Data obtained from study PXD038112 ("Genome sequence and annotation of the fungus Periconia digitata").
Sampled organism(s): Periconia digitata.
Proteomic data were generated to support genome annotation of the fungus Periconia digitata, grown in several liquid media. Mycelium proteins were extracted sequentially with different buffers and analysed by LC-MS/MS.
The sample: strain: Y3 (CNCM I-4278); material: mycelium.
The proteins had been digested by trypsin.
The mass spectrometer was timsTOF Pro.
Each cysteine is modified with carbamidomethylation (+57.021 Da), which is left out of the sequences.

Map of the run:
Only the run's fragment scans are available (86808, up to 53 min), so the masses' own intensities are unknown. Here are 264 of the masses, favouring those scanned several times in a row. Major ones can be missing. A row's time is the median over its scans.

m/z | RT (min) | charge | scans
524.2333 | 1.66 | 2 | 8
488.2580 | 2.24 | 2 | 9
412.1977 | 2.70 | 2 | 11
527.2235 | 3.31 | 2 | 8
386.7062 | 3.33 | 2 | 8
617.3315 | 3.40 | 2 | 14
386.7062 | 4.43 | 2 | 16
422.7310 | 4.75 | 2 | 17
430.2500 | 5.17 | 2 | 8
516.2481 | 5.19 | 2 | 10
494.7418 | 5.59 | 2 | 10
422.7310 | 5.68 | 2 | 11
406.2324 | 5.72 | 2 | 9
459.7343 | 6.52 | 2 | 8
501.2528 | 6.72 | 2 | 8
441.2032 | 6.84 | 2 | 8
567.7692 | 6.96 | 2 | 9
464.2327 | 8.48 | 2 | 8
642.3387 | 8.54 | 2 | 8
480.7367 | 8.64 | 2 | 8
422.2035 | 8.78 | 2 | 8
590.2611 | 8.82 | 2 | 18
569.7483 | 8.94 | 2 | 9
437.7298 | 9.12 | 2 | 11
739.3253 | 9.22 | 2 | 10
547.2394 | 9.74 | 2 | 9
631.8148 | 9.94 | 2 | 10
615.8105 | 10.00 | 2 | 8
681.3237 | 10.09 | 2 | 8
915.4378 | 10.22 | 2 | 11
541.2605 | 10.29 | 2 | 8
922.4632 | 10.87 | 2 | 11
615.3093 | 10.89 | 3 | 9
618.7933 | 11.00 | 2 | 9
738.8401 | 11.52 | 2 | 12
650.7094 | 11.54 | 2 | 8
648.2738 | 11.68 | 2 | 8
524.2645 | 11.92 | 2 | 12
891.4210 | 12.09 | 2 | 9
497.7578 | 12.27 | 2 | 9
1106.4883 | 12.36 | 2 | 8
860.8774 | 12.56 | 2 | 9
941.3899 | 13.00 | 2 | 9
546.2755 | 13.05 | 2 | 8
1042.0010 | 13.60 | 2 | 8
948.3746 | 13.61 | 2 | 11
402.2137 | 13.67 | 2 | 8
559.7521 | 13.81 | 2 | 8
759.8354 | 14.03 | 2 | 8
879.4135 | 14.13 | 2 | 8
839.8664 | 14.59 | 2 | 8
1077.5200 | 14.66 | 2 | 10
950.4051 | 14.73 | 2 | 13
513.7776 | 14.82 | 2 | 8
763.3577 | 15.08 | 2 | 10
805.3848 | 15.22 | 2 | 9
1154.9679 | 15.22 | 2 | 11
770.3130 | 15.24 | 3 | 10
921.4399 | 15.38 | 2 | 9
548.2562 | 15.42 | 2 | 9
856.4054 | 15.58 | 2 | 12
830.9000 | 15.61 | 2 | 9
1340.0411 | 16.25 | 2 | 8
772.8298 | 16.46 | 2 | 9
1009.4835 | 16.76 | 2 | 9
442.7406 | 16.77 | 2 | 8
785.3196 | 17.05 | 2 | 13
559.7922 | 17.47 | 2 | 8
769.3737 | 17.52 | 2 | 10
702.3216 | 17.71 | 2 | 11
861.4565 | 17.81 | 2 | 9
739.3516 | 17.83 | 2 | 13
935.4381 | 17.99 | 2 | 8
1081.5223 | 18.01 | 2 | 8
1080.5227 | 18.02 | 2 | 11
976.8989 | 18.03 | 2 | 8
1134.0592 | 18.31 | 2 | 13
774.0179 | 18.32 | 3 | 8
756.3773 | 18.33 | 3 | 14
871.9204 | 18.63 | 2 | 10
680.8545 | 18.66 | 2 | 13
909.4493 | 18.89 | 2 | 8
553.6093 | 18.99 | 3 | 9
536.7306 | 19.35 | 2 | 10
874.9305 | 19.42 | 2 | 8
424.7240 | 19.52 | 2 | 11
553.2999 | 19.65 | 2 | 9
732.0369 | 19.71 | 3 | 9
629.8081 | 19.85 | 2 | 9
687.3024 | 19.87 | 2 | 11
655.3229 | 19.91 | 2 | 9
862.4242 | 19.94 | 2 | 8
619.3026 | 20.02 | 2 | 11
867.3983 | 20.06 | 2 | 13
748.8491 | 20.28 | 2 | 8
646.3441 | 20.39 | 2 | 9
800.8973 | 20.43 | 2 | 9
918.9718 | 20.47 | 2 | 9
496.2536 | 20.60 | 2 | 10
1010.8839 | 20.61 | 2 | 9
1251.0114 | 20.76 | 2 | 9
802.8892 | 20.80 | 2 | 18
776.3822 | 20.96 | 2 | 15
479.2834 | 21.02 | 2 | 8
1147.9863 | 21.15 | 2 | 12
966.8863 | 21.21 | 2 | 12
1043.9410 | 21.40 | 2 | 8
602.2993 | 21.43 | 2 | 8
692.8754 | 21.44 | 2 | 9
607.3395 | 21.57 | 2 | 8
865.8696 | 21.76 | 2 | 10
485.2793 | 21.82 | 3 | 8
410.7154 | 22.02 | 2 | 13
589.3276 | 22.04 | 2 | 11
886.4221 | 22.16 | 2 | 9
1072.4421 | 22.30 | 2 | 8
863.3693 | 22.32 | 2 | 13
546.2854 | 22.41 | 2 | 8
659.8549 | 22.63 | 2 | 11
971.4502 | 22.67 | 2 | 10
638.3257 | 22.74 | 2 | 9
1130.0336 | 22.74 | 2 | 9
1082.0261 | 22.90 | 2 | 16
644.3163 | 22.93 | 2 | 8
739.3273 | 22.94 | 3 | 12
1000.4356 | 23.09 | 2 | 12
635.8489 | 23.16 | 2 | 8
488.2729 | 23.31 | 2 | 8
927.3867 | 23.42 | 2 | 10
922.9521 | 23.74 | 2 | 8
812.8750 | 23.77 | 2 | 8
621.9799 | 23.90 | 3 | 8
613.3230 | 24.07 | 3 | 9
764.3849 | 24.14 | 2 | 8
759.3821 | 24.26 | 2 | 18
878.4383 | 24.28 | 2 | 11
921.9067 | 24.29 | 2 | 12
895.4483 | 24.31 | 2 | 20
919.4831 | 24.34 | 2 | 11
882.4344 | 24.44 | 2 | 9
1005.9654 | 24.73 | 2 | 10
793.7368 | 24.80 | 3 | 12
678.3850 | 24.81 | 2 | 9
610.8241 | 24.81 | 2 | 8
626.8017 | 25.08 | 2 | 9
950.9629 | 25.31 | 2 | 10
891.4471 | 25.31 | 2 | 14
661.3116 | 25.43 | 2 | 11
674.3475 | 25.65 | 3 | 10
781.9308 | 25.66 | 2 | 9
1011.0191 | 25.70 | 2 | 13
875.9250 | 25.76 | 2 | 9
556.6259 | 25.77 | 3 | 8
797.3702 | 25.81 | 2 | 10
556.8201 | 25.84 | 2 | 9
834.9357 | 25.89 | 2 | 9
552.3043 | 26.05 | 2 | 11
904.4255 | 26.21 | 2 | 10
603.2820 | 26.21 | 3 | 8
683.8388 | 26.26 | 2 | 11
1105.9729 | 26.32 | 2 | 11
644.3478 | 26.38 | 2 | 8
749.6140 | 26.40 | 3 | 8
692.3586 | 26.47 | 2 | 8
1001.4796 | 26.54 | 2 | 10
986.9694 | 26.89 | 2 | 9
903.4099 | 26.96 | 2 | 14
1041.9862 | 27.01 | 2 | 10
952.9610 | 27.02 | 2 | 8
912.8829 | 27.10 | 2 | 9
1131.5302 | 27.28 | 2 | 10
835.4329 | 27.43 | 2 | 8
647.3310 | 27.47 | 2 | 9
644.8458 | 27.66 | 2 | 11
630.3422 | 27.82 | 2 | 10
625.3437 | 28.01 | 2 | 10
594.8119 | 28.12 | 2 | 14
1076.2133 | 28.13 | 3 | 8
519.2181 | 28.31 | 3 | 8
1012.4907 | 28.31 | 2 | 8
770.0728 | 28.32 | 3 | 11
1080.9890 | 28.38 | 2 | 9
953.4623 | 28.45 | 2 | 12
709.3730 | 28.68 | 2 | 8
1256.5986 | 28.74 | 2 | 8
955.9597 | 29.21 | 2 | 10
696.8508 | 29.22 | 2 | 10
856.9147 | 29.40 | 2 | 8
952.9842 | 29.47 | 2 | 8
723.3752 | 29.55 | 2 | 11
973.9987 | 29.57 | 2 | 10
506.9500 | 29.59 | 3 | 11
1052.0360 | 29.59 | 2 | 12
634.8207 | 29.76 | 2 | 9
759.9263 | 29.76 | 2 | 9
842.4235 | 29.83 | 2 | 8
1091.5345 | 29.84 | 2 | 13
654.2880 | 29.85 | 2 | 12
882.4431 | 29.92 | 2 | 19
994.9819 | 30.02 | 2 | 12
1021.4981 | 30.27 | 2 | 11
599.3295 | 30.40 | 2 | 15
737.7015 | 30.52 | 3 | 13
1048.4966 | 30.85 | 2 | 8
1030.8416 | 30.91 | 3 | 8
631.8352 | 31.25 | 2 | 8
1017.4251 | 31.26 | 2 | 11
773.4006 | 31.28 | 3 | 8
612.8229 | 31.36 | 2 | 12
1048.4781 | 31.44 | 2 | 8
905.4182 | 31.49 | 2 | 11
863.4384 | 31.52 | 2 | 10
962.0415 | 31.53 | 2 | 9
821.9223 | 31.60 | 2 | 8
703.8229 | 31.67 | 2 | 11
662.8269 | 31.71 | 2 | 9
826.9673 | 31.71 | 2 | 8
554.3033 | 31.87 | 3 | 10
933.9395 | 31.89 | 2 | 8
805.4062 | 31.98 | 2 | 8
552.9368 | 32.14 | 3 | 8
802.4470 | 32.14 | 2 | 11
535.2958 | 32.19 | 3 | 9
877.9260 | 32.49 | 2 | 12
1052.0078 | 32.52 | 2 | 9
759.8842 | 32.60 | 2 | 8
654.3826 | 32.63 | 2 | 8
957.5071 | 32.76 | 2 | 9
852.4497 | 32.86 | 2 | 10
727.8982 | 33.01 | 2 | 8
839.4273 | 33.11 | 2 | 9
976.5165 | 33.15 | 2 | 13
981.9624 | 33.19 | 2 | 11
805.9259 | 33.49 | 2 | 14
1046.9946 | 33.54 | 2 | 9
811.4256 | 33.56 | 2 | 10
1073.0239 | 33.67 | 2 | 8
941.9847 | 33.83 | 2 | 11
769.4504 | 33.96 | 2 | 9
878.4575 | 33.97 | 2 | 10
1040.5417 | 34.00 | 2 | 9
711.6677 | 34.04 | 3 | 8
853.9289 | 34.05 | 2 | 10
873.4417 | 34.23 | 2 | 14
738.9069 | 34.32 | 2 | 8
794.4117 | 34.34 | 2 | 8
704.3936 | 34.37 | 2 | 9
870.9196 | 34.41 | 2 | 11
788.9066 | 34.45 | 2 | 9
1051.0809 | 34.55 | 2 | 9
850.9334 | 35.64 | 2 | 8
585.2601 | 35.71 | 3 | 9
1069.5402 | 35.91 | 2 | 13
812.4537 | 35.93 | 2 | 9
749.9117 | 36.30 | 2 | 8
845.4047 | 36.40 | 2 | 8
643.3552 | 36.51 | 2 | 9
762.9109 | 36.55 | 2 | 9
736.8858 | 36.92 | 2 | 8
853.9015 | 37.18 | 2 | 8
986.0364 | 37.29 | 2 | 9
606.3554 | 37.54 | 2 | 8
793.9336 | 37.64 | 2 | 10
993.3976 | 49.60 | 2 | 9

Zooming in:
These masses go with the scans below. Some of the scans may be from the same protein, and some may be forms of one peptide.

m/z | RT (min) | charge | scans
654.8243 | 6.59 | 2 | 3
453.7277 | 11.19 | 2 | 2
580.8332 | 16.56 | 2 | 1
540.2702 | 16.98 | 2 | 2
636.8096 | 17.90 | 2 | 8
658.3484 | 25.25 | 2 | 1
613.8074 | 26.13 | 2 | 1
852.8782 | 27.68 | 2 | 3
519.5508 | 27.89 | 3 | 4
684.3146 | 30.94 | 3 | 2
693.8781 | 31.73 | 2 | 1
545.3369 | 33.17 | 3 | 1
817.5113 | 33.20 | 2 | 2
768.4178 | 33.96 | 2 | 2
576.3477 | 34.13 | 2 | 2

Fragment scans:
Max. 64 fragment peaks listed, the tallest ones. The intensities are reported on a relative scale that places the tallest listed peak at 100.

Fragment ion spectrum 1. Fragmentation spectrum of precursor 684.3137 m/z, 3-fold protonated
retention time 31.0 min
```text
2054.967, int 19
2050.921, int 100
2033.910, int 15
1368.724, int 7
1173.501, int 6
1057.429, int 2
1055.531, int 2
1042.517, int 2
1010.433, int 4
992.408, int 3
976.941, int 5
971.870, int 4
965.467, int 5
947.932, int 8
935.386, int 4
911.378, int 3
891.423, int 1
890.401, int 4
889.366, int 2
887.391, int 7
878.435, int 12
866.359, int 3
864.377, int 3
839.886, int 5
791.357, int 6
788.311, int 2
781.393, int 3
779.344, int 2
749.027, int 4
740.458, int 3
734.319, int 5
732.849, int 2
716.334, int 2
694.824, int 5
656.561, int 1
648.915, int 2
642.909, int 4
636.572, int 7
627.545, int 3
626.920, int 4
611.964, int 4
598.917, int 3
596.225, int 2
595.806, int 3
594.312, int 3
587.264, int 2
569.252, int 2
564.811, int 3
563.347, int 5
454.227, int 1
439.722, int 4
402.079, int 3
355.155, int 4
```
Peak assignments: y_7 (781.393); y_8 +P (878.435); y_8²⁺ (439.722); y_12²⁺ (732.849); y_14²⁺ +VD (839.886); y_15²⁺ +T (890.401); y_16²⁺ +D (947.932); b_6 (587.264); b_7 +F (734.319); b_9 +EF (1010.433); b_10 +Y (1173.501); b_4-H2O (355.155); b_5-H2O (454.227); b_6-H2O (569.252); b_7-H2O (716.334)
Interpretation: VGDTVDFEFYPPDHSVAR
Est. probability: 90%
Source protein: Extracellular serine-rich protein (PDIGIT_LOCUS4173, A0A9W4UA33)

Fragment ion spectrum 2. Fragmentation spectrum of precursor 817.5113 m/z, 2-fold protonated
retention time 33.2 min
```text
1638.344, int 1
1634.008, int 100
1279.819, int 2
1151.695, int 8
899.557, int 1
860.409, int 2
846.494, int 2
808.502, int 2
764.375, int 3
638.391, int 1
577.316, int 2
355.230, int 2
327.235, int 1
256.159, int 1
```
Peak assignments: y_11 (1151.695); y_12 +K (1279.819); b_4 (355.230); precursor-H2O²⁺ (808.502)
Interpretation: AALVKPGVPLDIVLTK
Est. probability: 60%
Source protein: Uncharacterized protein (PDIGIT_LOCUS9452, A0A9W4UIK0), if the peptide is right

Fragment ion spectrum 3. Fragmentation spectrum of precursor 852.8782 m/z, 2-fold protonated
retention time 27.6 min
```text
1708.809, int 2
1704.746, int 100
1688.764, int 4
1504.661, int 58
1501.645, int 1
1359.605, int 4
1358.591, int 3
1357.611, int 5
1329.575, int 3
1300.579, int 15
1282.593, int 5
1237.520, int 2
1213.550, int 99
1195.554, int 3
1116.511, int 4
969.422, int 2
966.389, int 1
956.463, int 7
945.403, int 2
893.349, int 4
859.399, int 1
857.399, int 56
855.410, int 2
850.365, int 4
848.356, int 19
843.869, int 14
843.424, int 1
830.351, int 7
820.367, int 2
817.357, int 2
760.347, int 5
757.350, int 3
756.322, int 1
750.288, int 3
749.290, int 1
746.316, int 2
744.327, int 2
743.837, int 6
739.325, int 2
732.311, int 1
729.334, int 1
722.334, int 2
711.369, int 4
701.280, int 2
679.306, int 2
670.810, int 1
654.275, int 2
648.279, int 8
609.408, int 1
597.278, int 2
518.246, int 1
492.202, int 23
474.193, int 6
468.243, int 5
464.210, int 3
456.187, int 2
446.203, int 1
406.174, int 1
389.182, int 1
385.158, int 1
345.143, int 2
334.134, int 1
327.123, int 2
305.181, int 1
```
Peak assignments: y_3 +TGK (305.181); y_4 +Y (468.243); y_5 +E (597.278); y_6 +Y (760.347); y_7 +P (857.399); y_8 +V (956.463); y_9 +C (1116.511); y_10 +P (1213.550); y_11 +S (1300.579); y_12 +G (1357.611); y_12²⁺ (679.306); y_13 +F (1504.661); y_14²⁺ +E (817.357); b_5 (492.202); b_7 +PC (749.290); b_8 +V (848.356); b_9 +P (945.403); b_11 +YE (1237.520); b_13 +YT (1501.645); y_10-H2O (1195.554); y_13-H2O²⁺ (743.837); y_13-NH3²⁺ (744.327); b_5-H2O (474.193); b_8-H2O (830.351); a_5 (464.210); a_8 (820.367); precursor-H2O²⁺ (843.869); precursor (1704.746); int. FGSP (389.182); int. PYEYT (654.275); int. PCVPYE (746.316)
Interpretation: AEFGSPCVPYEYTGK
Est. probability: 99%
Source protein: Extracellular serine-rich protein (PDIGIT_LOCUS4173, A0A9W4UA33)

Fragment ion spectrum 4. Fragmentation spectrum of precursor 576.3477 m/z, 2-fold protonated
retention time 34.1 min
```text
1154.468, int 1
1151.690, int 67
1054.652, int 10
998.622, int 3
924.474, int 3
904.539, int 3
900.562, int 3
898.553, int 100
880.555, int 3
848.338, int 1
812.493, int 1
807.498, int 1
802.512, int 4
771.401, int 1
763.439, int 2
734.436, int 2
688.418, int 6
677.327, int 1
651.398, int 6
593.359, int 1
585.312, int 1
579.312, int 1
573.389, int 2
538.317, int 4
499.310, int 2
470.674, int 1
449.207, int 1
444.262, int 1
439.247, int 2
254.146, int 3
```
Peak assignments: y_5 (573.389); y_6 +D (688.418); y_8 +PL (898.553); y_9²⁺ +V (499.310); y_10 +G (1054.652); b_3 +PGV (254.146); b_6 +PLD (579.312); b_9 +IVL (904.539); y_8-H2O (880.555); precursor (1151.690); int. PLDI (439.247); int. PLDIV (538.317); int. PLDIVL (651.398)
Interpretation: PGVPLDIVLTK
Est. probability: 99%
Source protein: Uncharacterized protein (PDIGIT_LOCUS9452, A0A9W4UIK0)

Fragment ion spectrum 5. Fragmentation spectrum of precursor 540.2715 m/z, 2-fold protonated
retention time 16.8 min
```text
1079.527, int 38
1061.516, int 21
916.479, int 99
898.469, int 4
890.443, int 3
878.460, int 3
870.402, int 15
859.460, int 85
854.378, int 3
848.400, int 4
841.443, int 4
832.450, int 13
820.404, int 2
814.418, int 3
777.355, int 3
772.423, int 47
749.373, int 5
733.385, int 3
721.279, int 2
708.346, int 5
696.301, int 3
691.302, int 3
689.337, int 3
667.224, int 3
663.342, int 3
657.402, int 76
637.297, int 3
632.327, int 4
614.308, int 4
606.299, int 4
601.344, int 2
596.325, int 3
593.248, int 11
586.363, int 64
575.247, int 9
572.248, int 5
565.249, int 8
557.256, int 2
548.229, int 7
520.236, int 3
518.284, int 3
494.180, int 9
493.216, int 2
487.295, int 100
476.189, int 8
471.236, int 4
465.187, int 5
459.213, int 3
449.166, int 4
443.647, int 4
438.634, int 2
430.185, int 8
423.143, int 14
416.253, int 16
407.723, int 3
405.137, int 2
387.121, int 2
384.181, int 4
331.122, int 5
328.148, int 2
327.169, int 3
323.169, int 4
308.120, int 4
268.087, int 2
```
Peak assignments: y_4 (416.253); y_5 +A (487.295); y_6 +V (586.363); y_7 +A (657.402); y_8 +D (772.423); y_9 +S (859.460); y_10 +G (916.479); b_3 +YGS (308.120); b_4 +D (423.143); b_5 +A (494.180); b_6 +V (593.248); b_8 +AL (777.355); b_9 +A (848.400); y_9-H2O (841.443); y_10-H2O (898.469); b_4-H2O (405.137); b_6-H2O (575.247); a_8 (749.373); int. GSDA (331.122)
Interpretation: YGSDAVALAGR
Est. probability: 99%
Source protein: Uncharacterized protein (PDIGIT_LOCUS9452, A0A9W4UIK0)

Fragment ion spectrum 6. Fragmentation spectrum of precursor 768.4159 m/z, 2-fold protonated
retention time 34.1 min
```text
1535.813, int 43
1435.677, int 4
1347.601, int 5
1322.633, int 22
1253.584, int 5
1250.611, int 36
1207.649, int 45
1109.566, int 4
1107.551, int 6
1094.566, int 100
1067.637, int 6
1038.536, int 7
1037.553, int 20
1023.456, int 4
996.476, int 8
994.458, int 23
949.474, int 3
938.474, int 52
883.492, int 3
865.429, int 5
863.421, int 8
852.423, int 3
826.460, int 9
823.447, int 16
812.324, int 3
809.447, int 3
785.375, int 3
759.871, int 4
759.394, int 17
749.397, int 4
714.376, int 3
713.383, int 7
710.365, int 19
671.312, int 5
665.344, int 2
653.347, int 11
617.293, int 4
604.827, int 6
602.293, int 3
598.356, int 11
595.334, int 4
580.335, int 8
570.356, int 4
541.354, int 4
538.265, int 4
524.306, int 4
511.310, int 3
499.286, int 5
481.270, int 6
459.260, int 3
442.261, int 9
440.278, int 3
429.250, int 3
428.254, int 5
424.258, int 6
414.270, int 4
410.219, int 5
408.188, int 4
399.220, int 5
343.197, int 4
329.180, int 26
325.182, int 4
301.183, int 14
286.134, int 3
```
Peak assignments: y_5 (653.347); y_6 +G (710.365); y_7 +L (823.447); y_8 +D (938.474); y_9 +V (1037.553); y_10 +G (1094.566); y_11 +L (1207.649); b_4 (329.180); b_5 +L (442.261); b_6 +G (499.286); b_7 +V (598.356); b_8 +D (713.383); b_9 +L (826.460); b_10 +G (883.492); y_11-H2O²⁺ (595.334); b_5-H2O (424.258); b_6-H2O (481.270); b_7-H2O (580.335); a_4 (301.183); a_5 (414.270); a_7 (570.356); precursor (1535.813)
Interpretation: ASAVLGVDLGTEYIK
Est. probability: 98%
Source protein: Uncharacterized protein (PDIGIT_LOCUS9452, A0A9W4UIK0)

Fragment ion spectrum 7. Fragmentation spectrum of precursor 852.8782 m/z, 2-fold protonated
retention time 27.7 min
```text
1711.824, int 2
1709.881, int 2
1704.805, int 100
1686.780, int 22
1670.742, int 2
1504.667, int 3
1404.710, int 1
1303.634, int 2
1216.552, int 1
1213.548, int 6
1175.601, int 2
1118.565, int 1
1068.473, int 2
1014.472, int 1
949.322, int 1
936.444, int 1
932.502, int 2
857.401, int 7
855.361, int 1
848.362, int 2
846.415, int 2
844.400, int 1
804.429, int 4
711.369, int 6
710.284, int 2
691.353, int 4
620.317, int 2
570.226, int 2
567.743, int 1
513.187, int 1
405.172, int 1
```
Same precursor as scan 3 and at about the same time. Shared peaks include scan 3's b_8, y_7, y_10 and y_13.
Peak assignments: y_7 (857.401); y_10 +PCV (1213.548); y_13 +FGS (1504.667); b_4 (405.172); b_8 (848.362)
Interpretation: AEFGSPCVPYEYTGK
Est. probability: 90%
Source protein: Extracellular serine-rich protein (PDIGIT_LOCUS4173, A0A9W4UA33)

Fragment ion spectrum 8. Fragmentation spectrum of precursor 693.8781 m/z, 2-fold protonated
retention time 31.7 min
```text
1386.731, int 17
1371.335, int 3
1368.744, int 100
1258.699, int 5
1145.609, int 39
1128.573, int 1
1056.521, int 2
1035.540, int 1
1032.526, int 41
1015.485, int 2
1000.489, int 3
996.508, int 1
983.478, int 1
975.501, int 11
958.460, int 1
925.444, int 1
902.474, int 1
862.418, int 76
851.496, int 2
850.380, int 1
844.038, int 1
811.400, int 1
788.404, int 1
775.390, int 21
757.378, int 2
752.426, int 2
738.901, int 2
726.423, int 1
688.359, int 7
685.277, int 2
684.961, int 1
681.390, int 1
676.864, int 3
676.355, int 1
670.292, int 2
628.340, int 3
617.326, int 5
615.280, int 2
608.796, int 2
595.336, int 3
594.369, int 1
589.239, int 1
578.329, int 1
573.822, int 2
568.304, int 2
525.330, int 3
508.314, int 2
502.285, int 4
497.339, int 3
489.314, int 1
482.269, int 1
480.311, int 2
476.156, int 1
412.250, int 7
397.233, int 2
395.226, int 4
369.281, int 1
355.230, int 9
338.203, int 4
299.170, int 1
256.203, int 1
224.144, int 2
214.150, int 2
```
Peak assignments: y_5 (617.326); y_6 +A (688.359); y_7 +S (775.390); y_8 +S (862.418); y_9 +I (975.501); y_10 +G (1032.526); y_11 +L (1145.609); y_12 +L (1258.699); b_3 +QLL (355.230); b_4 +G (412.250); b_5 +I (525.330); b_10 (1000.489); y_7-H2O (757.378); y_9-NH3 (958.460); y_10-NH3 (1015.485); y_11-NH3 (1128.573); b_3-NH3 (338.203); b_4-NH3 (395.226); b_5-NH3 (508.314); b_6-H2O (594.369); b_6-NH3 (595.336); b_7-H2O (681.390); b_8-H2O (752.426); b_10-NH3 (983.478); a_2 (214.150); a_5 (497.339)
Interpretation: QLLGISSADDIVR
Est. probability: 99%
Source protein: Uncharacterized protein (PDIGIT_LOCUS9452, A0A9W4UIK0)

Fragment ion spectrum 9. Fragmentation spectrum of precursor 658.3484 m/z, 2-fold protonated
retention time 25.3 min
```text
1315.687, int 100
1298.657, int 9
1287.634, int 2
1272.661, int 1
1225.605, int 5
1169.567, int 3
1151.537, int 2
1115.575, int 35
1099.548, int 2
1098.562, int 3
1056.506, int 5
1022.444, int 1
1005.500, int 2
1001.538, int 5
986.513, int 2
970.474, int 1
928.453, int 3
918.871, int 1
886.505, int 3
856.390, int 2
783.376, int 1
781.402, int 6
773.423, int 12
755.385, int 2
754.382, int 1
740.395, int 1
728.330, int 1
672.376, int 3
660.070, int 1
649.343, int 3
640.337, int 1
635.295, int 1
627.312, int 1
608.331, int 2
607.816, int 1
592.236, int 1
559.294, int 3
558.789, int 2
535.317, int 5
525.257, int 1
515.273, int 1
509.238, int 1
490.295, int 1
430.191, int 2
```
Peak assignments: y_4 (535.317); y_5 +H (672.376); y_6 +T (773.423); y_7 +L (886.505); y_8 +D (1001.538); y_9 +N (1115.575); y_10²⁺ +V (607.816); b_4 (430.191); b_8 (928.453); b_9 +Q (1056.506); b_10 +L (1169.567); y_9-NH3 (1098.562); b_5-H2O (525.257); precursor-H2O²⁺ (649.343); precursor (1315.687)
Interpretation: TVNDLTHFQLK
Est. probability: 99%
Source protein: Extracellular serine-rich protein (PDIGIT_LOCUS4173, A0A9W4UA33)

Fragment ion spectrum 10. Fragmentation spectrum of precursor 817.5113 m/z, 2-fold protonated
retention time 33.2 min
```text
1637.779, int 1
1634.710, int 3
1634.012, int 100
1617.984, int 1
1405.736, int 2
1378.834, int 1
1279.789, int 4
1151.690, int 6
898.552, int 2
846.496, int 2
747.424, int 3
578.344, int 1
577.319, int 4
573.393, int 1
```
Peak assignments: y_5 (573.393); y_8 +PLD (898.552); y_11 +PGV (1151.690); y_12 +K (1279.789)
Interpretation: AALVKPGVPLDIVLTK
Est. probability: 90%
Source protein: Uncharacterized protein (PDIGIT_LOCUS9452, A0A9W4UIK0)

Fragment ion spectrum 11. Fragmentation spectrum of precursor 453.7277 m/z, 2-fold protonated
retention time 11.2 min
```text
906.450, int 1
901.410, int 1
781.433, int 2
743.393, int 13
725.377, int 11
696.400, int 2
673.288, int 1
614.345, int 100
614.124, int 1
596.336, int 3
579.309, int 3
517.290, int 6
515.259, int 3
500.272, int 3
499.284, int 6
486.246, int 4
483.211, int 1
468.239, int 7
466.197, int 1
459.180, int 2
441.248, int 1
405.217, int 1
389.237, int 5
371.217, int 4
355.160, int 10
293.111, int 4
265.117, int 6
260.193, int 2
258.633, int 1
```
Peak assignments: y_2 +LK (260.193); y_3 +E (389.237); y_4 +Q (517.290); y_5 +P (614.345); y_6 +E (743.393); b_2 +YE (293.111); y_4-H2O (499.284); y_4-NH3 (500.272); y_5-H2O (596.336); y_6-H2O (725.377); a_2 (265.117); precursor (906.450); int. EPQ (355.160); int. PQEL (468.239)
Interpretation: YEPQELK
Est. probability: 99%
Source protein: Extracellular serine-rich protein (PDIGIT_LOCUS4173, A0A9W4UA33)

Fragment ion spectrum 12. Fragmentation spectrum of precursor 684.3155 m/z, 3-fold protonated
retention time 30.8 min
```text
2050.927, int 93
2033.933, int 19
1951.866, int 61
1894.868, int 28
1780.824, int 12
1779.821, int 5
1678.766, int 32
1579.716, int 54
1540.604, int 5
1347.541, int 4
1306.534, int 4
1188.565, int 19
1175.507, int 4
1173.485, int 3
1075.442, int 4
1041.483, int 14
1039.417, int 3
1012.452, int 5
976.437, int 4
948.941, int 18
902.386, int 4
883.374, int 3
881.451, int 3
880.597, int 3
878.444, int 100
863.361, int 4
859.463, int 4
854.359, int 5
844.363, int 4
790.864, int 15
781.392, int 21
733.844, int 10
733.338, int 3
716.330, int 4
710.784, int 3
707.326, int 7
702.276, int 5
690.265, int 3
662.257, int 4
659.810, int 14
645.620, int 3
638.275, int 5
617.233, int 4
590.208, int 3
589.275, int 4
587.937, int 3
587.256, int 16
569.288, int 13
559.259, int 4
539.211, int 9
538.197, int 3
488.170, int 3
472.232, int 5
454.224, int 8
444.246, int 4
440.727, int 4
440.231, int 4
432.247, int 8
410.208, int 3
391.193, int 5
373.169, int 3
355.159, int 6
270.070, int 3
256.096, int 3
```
The same precursor as scan 1 and at about the same time. The peaks in common include scan 1's b_6, b_10, y_7 and y_8.
Peak assignments: y_4 (432.247); y_7 +PDH (781.392); y_7²⁺ (391.193); y_8 +P (878.444); y_9 +Y (1041.483); y_10 +F (1188.565); y_13 +DFE (1579.716); y_14 +V (1678.766); y_15 +T (1779.821); y_16 +D (1894.868); y_17 +G (1951.866); y_17²⁺ (976.437); b_4 (373.169); b_5 +V (472.232); b_6 +D (587.256); b_8 +FE (863.361); b_10 +FY (1173.485); b_4-H2O (355.159); b_5-H2O (454.224); b_7-H2O (716.330); precursor (2050.927); int. DFEF (539.211)
Interpretation: VGDTVDFEFYPPDHSVAR
Est. probability: 99%
Source protein: Extracellular serine-rich protein (PDIGIT_LOCUS4173, A0A9W4UA33)

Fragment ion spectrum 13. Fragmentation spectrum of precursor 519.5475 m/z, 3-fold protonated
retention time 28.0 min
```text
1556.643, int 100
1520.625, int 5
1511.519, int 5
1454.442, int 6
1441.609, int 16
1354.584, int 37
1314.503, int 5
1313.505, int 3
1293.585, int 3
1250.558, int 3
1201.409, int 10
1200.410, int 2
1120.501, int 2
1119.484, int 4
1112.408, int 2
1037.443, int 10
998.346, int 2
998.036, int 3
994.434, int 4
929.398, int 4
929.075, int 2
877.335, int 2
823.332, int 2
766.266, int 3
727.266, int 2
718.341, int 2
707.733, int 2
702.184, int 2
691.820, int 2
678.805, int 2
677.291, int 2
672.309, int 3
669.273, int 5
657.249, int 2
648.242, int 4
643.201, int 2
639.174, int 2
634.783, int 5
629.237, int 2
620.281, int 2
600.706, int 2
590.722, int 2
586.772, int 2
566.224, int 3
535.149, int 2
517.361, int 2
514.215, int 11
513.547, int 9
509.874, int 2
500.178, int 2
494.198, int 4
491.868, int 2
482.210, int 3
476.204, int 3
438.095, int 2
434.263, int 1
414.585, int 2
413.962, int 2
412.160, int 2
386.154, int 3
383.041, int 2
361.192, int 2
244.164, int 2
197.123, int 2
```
Peak assignments: no ion series assigned
Interpretation: no peptide assigned

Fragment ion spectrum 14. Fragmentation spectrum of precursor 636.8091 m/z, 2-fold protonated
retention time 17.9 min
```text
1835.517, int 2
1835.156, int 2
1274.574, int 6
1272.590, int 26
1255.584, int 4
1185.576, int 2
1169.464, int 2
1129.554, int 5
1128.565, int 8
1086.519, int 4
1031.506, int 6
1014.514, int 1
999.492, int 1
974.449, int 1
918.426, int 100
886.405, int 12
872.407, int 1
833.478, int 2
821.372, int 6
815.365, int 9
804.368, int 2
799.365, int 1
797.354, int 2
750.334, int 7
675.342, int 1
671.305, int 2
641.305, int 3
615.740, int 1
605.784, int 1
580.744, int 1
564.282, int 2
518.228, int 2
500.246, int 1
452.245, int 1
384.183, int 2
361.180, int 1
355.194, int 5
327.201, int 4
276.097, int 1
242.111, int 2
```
Peak assignments: y_6 (750.334); y_7 +A (821.372); y_8 +P (918.426); y_9 +L (1031.506); y_10 +P (1128.565); y_11 +G (1185.576); b_3 +SGP (242.111); b_4 +L (355.194); b_5 +P (452.245); b_9 (872.407); y_3-NH3 (384.183); a_4 (327.201)
Interpretation: SGPLPAGEYPER
Est. probability: 99%
Source protein: Uncharacterized protein (PDIGIT_LOCUS9452, A0A9W4UIK0)

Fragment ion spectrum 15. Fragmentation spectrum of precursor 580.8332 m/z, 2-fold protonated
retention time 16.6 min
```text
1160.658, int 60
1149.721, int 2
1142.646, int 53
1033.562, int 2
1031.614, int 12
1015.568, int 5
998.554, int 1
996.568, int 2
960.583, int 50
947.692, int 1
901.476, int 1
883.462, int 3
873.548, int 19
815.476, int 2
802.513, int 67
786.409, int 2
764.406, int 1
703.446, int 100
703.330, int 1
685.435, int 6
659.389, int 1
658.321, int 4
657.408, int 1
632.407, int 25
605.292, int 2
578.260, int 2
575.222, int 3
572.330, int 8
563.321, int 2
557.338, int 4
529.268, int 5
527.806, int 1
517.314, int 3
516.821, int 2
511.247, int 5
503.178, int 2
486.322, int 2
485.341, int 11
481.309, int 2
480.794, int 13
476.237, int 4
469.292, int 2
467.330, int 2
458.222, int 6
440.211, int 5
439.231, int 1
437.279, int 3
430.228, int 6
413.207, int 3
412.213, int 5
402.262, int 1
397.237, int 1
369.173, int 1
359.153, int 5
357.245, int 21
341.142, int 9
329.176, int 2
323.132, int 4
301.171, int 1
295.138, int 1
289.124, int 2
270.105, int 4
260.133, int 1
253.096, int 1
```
Peak assignments: y_3 +PLK (357.245); y_4 +K (485.341); y_5 +F (632.407); y_6 +A (703.446); y_7 +V (802.513); y_8 +A (873.548); y_8²⁺ (437.279); y_9 +S (960.583); y_9²⁺ (480.794); y_10 +A (1031.614); b_4 (359.153); b_5 +V (458.222); b_9 (901.476); y_4-H2O (467.330); b_3-H2O (270.105); b_4-H2O (341.142); b_5-H2O (440.211); b_6-H2O (511.247); b_7-H2O (658.321); b_8-H2O (786.409); b_9-H2O (883.462); a_5 (430.228); precursor (1160.658)
Interpretation: EASAVAFKPLK
Est. probability: 99%
Source protein: Uncharacterized protein (PDIGIT_LOCUS9452, A0A9W4UIK0)

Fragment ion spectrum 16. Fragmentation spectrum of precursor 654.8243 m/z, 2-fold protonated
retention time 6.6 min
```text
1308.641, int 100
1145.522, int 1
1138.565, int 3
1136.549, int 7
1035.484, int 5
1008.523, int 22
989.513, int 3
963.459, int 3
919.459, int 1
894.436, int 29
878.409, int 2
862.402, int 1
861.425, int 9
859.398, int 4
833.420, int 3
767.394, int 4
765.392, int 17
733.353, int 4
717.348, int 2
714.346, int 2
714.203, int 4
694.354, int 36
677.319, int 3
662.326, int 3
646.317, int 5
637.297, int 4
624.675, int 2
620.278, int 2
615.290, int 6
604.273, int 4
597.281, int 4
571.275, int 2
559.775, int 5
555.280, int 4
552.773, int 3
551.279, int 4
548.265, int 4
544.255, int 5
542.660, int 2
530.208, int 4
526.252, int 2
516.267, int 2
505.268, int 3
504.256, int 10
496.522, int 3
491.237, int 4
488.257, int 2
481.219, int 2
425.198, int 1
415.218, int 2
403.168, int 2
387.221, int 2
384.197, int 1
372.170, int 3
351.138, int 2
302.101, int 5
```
Peak assignments: y_6 (694.354); y_7 +A (765.392); y_8 +E (894.436); y_9²⁺ +L (504.256); y_10 +E (1136.549); b_4 (415.218); b_5 +E (544.255); b_6 +A (615.290); b_9 +PNH (963.459); y_6-NH3 (677.319); y_9-H2O (989.513); y_10-H2O²⁺ (559.775); b_5-H2O (526.252); b_6-H2O (597.281); b_11-NH3 (1145.522); a_4 (387.221); precursor-NH3²⁺ (646.317); precursor (1308.641); int. ELE (372.170)
Interpretation: TAELEAPNHAQK
Est. probability: 90%
Source protein: Extracellular serine-rich protein (PDIGIT_LOCUS4173, A0A9W4UA33)

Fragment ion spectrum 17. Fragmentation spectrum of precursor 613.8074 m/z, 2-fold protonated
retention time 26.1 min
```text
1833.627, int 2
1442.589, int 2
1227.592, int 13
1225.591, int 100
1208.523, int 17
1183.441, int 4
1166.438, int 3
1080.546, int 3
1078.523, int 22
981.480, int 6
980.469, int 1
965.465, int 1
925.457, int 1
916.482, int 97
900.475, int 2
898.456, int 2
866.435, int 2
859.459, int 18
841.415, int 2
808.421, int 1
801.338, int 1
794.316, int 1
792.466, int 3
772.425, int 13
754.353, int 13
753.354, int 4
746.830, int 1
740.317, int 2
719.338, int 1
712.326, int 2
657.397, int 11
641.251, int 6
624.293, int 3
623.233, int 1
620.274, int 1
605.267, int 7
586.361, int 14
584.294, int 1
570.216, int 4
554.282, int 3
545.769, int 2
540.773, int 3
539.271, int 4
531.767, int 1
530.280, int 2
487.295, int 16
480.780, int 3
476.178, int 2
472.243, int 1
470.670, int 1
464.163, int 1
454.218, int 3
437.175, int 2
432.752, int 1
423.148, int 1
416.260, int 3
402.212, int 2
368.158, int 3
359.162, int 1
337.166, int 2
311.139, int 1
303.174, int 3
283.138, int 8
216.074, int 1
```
Against scan 5, this peptide measures about 147.07 Da heavier. Shared peaks include scan 5's y_4, y_5, y_6, y_7, y_8, y_9 and y_10. Shifted by that mass: scan 5's b_4 to 570.216 (b_5 here), b_5 to 641.251 (b_6 here), b_6 to 740.317 (b_7 here).
Peak assignments: y_3 +AGR (303.174); y_4 +L (416.260); y_5 +A (487.295); y_6 +V (586.361); y_7 +A (657.397); y_8 +D (772.425); y_9 +S (859.459); y_10 +G (916.482); b_2 +FY (311.139); b_3 +G (368.158); b_5 +SD (570.216); b_6 +A (641.251); b_7 +V (740.317); y_10-H2O (898.456); y_11-NH3²⁺ (531.767); b_4-H2O (437.175); b_6-H2O (623.233); a_2 (283.138); a_7 (712.326); int. YGSD (423.148)
Interpretation: FYGSDAVALAGR
Est. probability: 99%
Source protein: Uncharacterized protein (PDIGIT_LOCUS9452, A0A9W4UIK0)

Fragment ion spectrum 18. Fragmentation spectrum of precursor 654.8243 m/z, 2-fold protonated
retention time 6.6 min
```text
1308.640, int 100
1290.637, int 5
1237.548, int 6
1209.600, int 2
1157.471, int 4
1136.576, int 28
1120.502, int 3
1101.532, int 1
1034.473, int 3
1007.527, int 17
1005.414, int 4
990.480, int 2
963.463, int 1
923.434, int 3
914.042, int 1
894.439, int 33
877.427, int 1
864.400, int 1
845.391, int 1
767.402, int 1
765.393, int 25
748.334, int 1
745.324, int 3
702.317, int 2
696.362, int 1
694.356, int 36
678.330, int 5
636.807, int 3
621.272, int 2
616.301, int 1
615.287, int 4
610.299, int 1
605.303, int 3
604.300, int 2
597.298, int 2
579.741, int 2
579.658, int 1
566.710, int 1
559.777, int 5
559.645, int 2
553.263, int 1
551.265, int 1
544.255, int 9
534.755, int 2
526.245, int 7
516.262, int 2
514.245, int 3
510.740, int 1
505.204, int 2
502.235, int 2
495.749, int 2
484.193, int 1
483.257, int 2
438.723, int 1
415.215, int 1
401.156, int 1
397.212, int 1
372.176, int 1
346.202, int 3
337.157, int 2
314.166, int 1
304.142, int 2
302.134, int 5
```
Same precursor as scan 16 and at about the same time. The peaks in common include scan 16's b_4, b_5, b_6, b_9, y_6, y_7 and y_8.
Peak assignments: y_3 +AQK (346.202); y_4 +H (483.257); y_6 +PN (694.356); y_7 +A (765.393); y_8 +E (894.439); y_9 +L (1007.527); y_10 +E (1136.576); y_11²⁺ +A (604.300); b_3 +TAE (302.134); b_4 +L (415.215); b_5 +E (544.255); b_6 +A (615.287); b_9 +PNH (963.463); b_10 +A (1034.473); y_8-NH3 (877.427); y_8-H2O²⁺ (438.723); y_9-NH3 (990.480); y_9-NH3²⁺ (495.749); y_10-H2O²⁺ (559.777); b_4-H2O (397.212); b_5-H2O (526.245); b_6-H2O (597.298); a_5 (516.262); precursor (1308.640); int. AEL (314.166); int. HAQ (337.157); int. ELE (372.176)
Interpretation: TAELEAPNHAQK
Est. probability: 99%
Source protein: Extracellular serine-rich protein (PDIGIT_LOCUS4173, A0A9W4UA33)

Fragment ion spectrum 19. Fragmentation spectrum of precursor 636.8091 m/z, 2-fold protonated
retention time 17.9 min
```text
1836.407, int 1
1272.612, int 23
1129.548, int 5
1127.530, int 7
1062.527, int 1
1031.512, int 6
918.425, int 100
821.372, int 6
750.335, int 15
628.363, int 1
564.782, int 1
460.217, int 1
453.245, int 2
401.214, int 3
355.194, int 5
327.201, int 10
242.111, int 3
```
The same precursor as scan 14 and at about the same time. The peaks in common include scan 14's b_3, b_4, y_6, y_7, y_8 and y_9.
Peak assignments: y_3 +PER (401.214); y_6 +GEY (750.335); y_7 +A (821.372); y_8 +P (918.425); y_9 +L (1031.512); y_10²⁺ +P (564.782); b_3 +SGP (242.111); b_4 +L (355.194); a_4 (327.201); precursor (1272.612)
Interpretation: SGPLPAGEYPER
Est. probability: 99%
Source protein: Uncharacterized protein (PDIGIT_LOCUS9452, A0A9W4UIK0)

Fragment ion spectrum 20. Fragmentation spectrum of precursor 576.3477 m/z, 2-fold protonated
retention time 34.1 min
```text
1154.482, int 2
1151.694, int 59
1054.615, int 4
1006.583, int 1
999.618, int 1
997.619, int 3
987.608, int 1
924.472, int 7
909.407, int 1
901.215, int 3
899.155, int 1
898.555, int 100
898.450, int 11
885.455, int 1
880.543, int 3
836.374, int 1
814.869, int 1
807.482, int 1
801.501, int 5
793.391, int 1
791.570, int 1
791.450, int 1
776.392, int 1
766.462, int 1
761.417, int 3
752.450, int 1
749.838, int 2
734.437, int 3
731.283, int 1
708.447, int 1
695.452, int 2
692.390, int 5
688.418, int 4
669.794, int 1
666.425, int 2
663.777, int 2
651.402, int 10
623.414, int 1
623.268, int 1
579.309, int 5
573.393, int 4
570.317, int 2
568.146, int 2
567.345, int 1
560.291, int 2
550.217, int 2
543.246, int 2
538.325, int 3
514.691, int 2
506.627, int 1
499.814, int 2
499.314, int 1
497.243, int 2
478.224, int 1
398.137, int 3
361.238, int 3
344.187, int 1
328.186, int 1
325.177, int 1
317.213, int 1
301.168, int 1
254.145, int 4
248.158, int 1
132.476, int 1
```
The same precursor as scan 4 and at about the same time. Shared peaks include that scan's b_3, b_6, y_5, y_6, y_8 and y_9²⁺.
Peak assignments: y_2 +TK (248.158); y_3 +L (361.238); y_5 +IV (573.393); y_6 +D (688.418); y_7 +L (801.501); y_8 +P (898.555); y_9 +V (997.619); y_9²⁺ (499.314); b_3 +PGV (254.145); b_6 +PLD (579.309); b_7 +I (692.390); y_8-H2O (880.543); precursor-H2O²⁺ (567.345); precursor (1151.694); int. DIV (328.186); int. PLDIVL (651.402)
Interpretation: PGVPLDIVLTK
Est. probability: 99%
Source protein: Uncharacterized protein (PDIGIT_LOCUS9452, A0A9W4UIK0)

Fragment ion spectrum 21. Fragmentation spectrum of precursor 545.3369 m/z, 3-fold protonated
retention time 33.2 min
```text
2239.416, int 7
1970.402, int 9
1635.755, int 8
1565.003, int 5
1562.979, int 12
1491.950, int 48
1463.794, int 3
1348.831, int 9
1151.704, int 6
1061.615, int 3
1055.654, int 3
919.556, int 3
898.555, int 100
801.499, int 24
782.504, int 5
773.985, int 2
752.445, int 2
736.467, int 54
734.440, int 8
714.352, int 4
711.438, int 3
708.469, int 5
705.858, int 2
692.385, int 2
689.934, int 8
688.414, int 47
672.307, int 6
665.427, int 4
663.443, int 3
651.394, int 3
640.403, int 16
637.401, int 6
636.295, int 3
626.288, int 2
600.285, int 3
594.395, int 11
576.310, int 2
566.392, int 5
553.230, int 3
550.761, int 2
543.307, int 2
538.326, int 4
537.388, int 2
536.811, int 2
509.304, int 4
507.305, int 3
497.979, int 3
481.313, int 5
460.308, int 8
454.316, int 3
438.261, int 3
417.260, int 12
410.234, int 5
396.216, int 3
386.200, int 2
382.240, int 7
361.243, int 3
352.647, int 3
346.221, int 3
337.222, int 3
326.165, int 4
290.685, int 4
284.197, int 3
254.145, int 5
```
Against scan 4, this peptide measures about 482.31 Da heavier. Recurring here: that scan's y_6 and y_8. Moved by the same mass: that scan's b_3 to 736.467 (b_8 here), b_6 to 1061.615 (b_11 here).
Peak assignments: y_3 +LTK (361.243); y_4 +V (460.308); y_6 +DI (688.414); y_7 +L (801.499); y_8 +P (898.555); y_11 +PGV (1151.704); y_12²⁺ +K (640.403); y_13²⁺ +V (689.934); y_14 +L (1491.950); y_15 +A (1562.979); b_7 (637.401); b_8 +V (736.467); b_9²⁺ +P (417.260); b_11 +LD (1061.615); b_4-H2O (337.222); a_8 (708.469); int. ALV (284.197); int. VKPG (382.240)
Interpretation: AALVKPGVPLDIVLTK
Est. probability: 99%
Source protein: Uncharacterized protein (PDIGIT_LOCUS9452, A0A9W4UIK0)

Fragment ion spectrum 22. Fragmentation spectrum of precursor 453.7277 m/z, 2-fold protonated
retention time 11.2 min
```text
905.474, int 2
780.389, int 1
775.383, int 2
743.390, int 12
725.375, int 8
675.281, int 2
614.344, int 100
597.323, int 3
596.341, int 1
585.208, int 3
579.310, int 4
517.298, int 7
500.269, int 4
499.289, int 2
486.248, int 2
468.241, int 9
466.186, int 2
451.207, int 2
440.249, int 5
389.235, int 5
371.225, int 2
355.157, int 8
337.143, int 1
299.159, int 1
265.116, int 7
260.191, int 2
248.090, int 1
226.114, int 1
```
Same precursor as scan 11 and at about the same time. Shared peaks include that scan's y_3, y_4, y_5 and y_6.
Peak assignments: y_3 +ELK (389.235); y_4 +Q (517.298); y_5 +P (614.344); y_6 +E (743.390); y_3-H2O (371.225); y_4-H2O (499.289); y_4-NH3 (500.269); y_5-H2O (596.341); y_5-NH3 (597.323); y_6-H2O (725.375); a_2 (265.116)
Interpretation: YEPQELK
Est. probability: 99%
Source protein: Extracellular serine-rich protein (PDIGIT_LOCUS4173, A0A9W4UA33)

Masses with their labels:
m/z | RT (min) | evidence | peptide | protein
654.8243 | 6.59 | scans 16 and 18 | TAELEAPNHAQK | Extracellular serine-rich protein (A0A9W4UA33)
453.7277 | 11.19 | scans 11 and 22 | YEPQELK | Extracellular serine-rich protein (A0A9W4UA33)
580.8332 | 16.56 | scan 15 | EASAVAFKPLK | Uncharacterized protein (A0A9W4UIK0)
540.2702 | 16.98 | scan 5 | YGSDAVALAGR | Uncharacterized protein (A0A9W4UIK0)
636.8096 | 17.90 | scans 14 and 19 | SGPLPAGEYPER | Uncharacterized protein (A0A9W4UIK0)
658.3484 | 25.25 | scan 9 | TVNDLTHFQLK | Extracellular serine-rich protein (A0A9W4UA33)
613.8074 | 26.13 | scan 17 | FYGSDAVALAGR | Uncharacterized protein (A0A9W4UIK0)
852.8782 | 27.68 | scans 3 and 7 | AEFGSPCVPYEYTGK | Extracellular serine-rich protein (A0A9W4UA33)
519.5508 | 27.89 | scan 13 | unknown | -
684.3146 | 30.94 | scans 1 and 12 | VGDTVDFEFYPPDHSVAR | Extracellular serine-rich protein (A0A9W4UA33)
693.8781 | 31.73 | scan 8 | QLLGISSADDIVR | Uncharacterized protein (A0A9W4UIK0)
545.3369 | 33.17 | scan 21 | AALVKPGVPLDIVLTK | Uncharacterized protein (A0A9W4UIK0)
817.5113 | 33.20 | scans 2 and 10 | AALVKPGVPLDIVLTK | Uncharacterized protein (A0A9W4UIK0)
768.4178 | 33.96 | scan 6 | ASAVLGVDLGTEYIK | Uncharacterized protein (A0A9W4UIK0)
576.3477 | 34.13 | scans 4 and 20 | PGVPLDIVLTK | Uncharacterized protein (A0A9W4UIK0)

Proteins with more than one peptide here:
- Scans 1, 3, 7, 9, 11, 12, 16, 18 and 22: 5 peptides of Extracellular serine-rich protein (PDIGIT_LOCUS4173, A0A9W4UA33). These scans cover residues 62-68, 72-104, 118-128 and 349-360 of its 360 residues.
- Scans 4, 5, 6, 8, 10, 14, 15, 17, 19, 20 and 21: 8 peptides of Uncharacterized protein (PDIGIT_LOCUS9452, A0A9W4UIK0). These scans cover residues 31-61, 67-101 and 112-124 of its 1049 residues. Scan 2 may belong here too.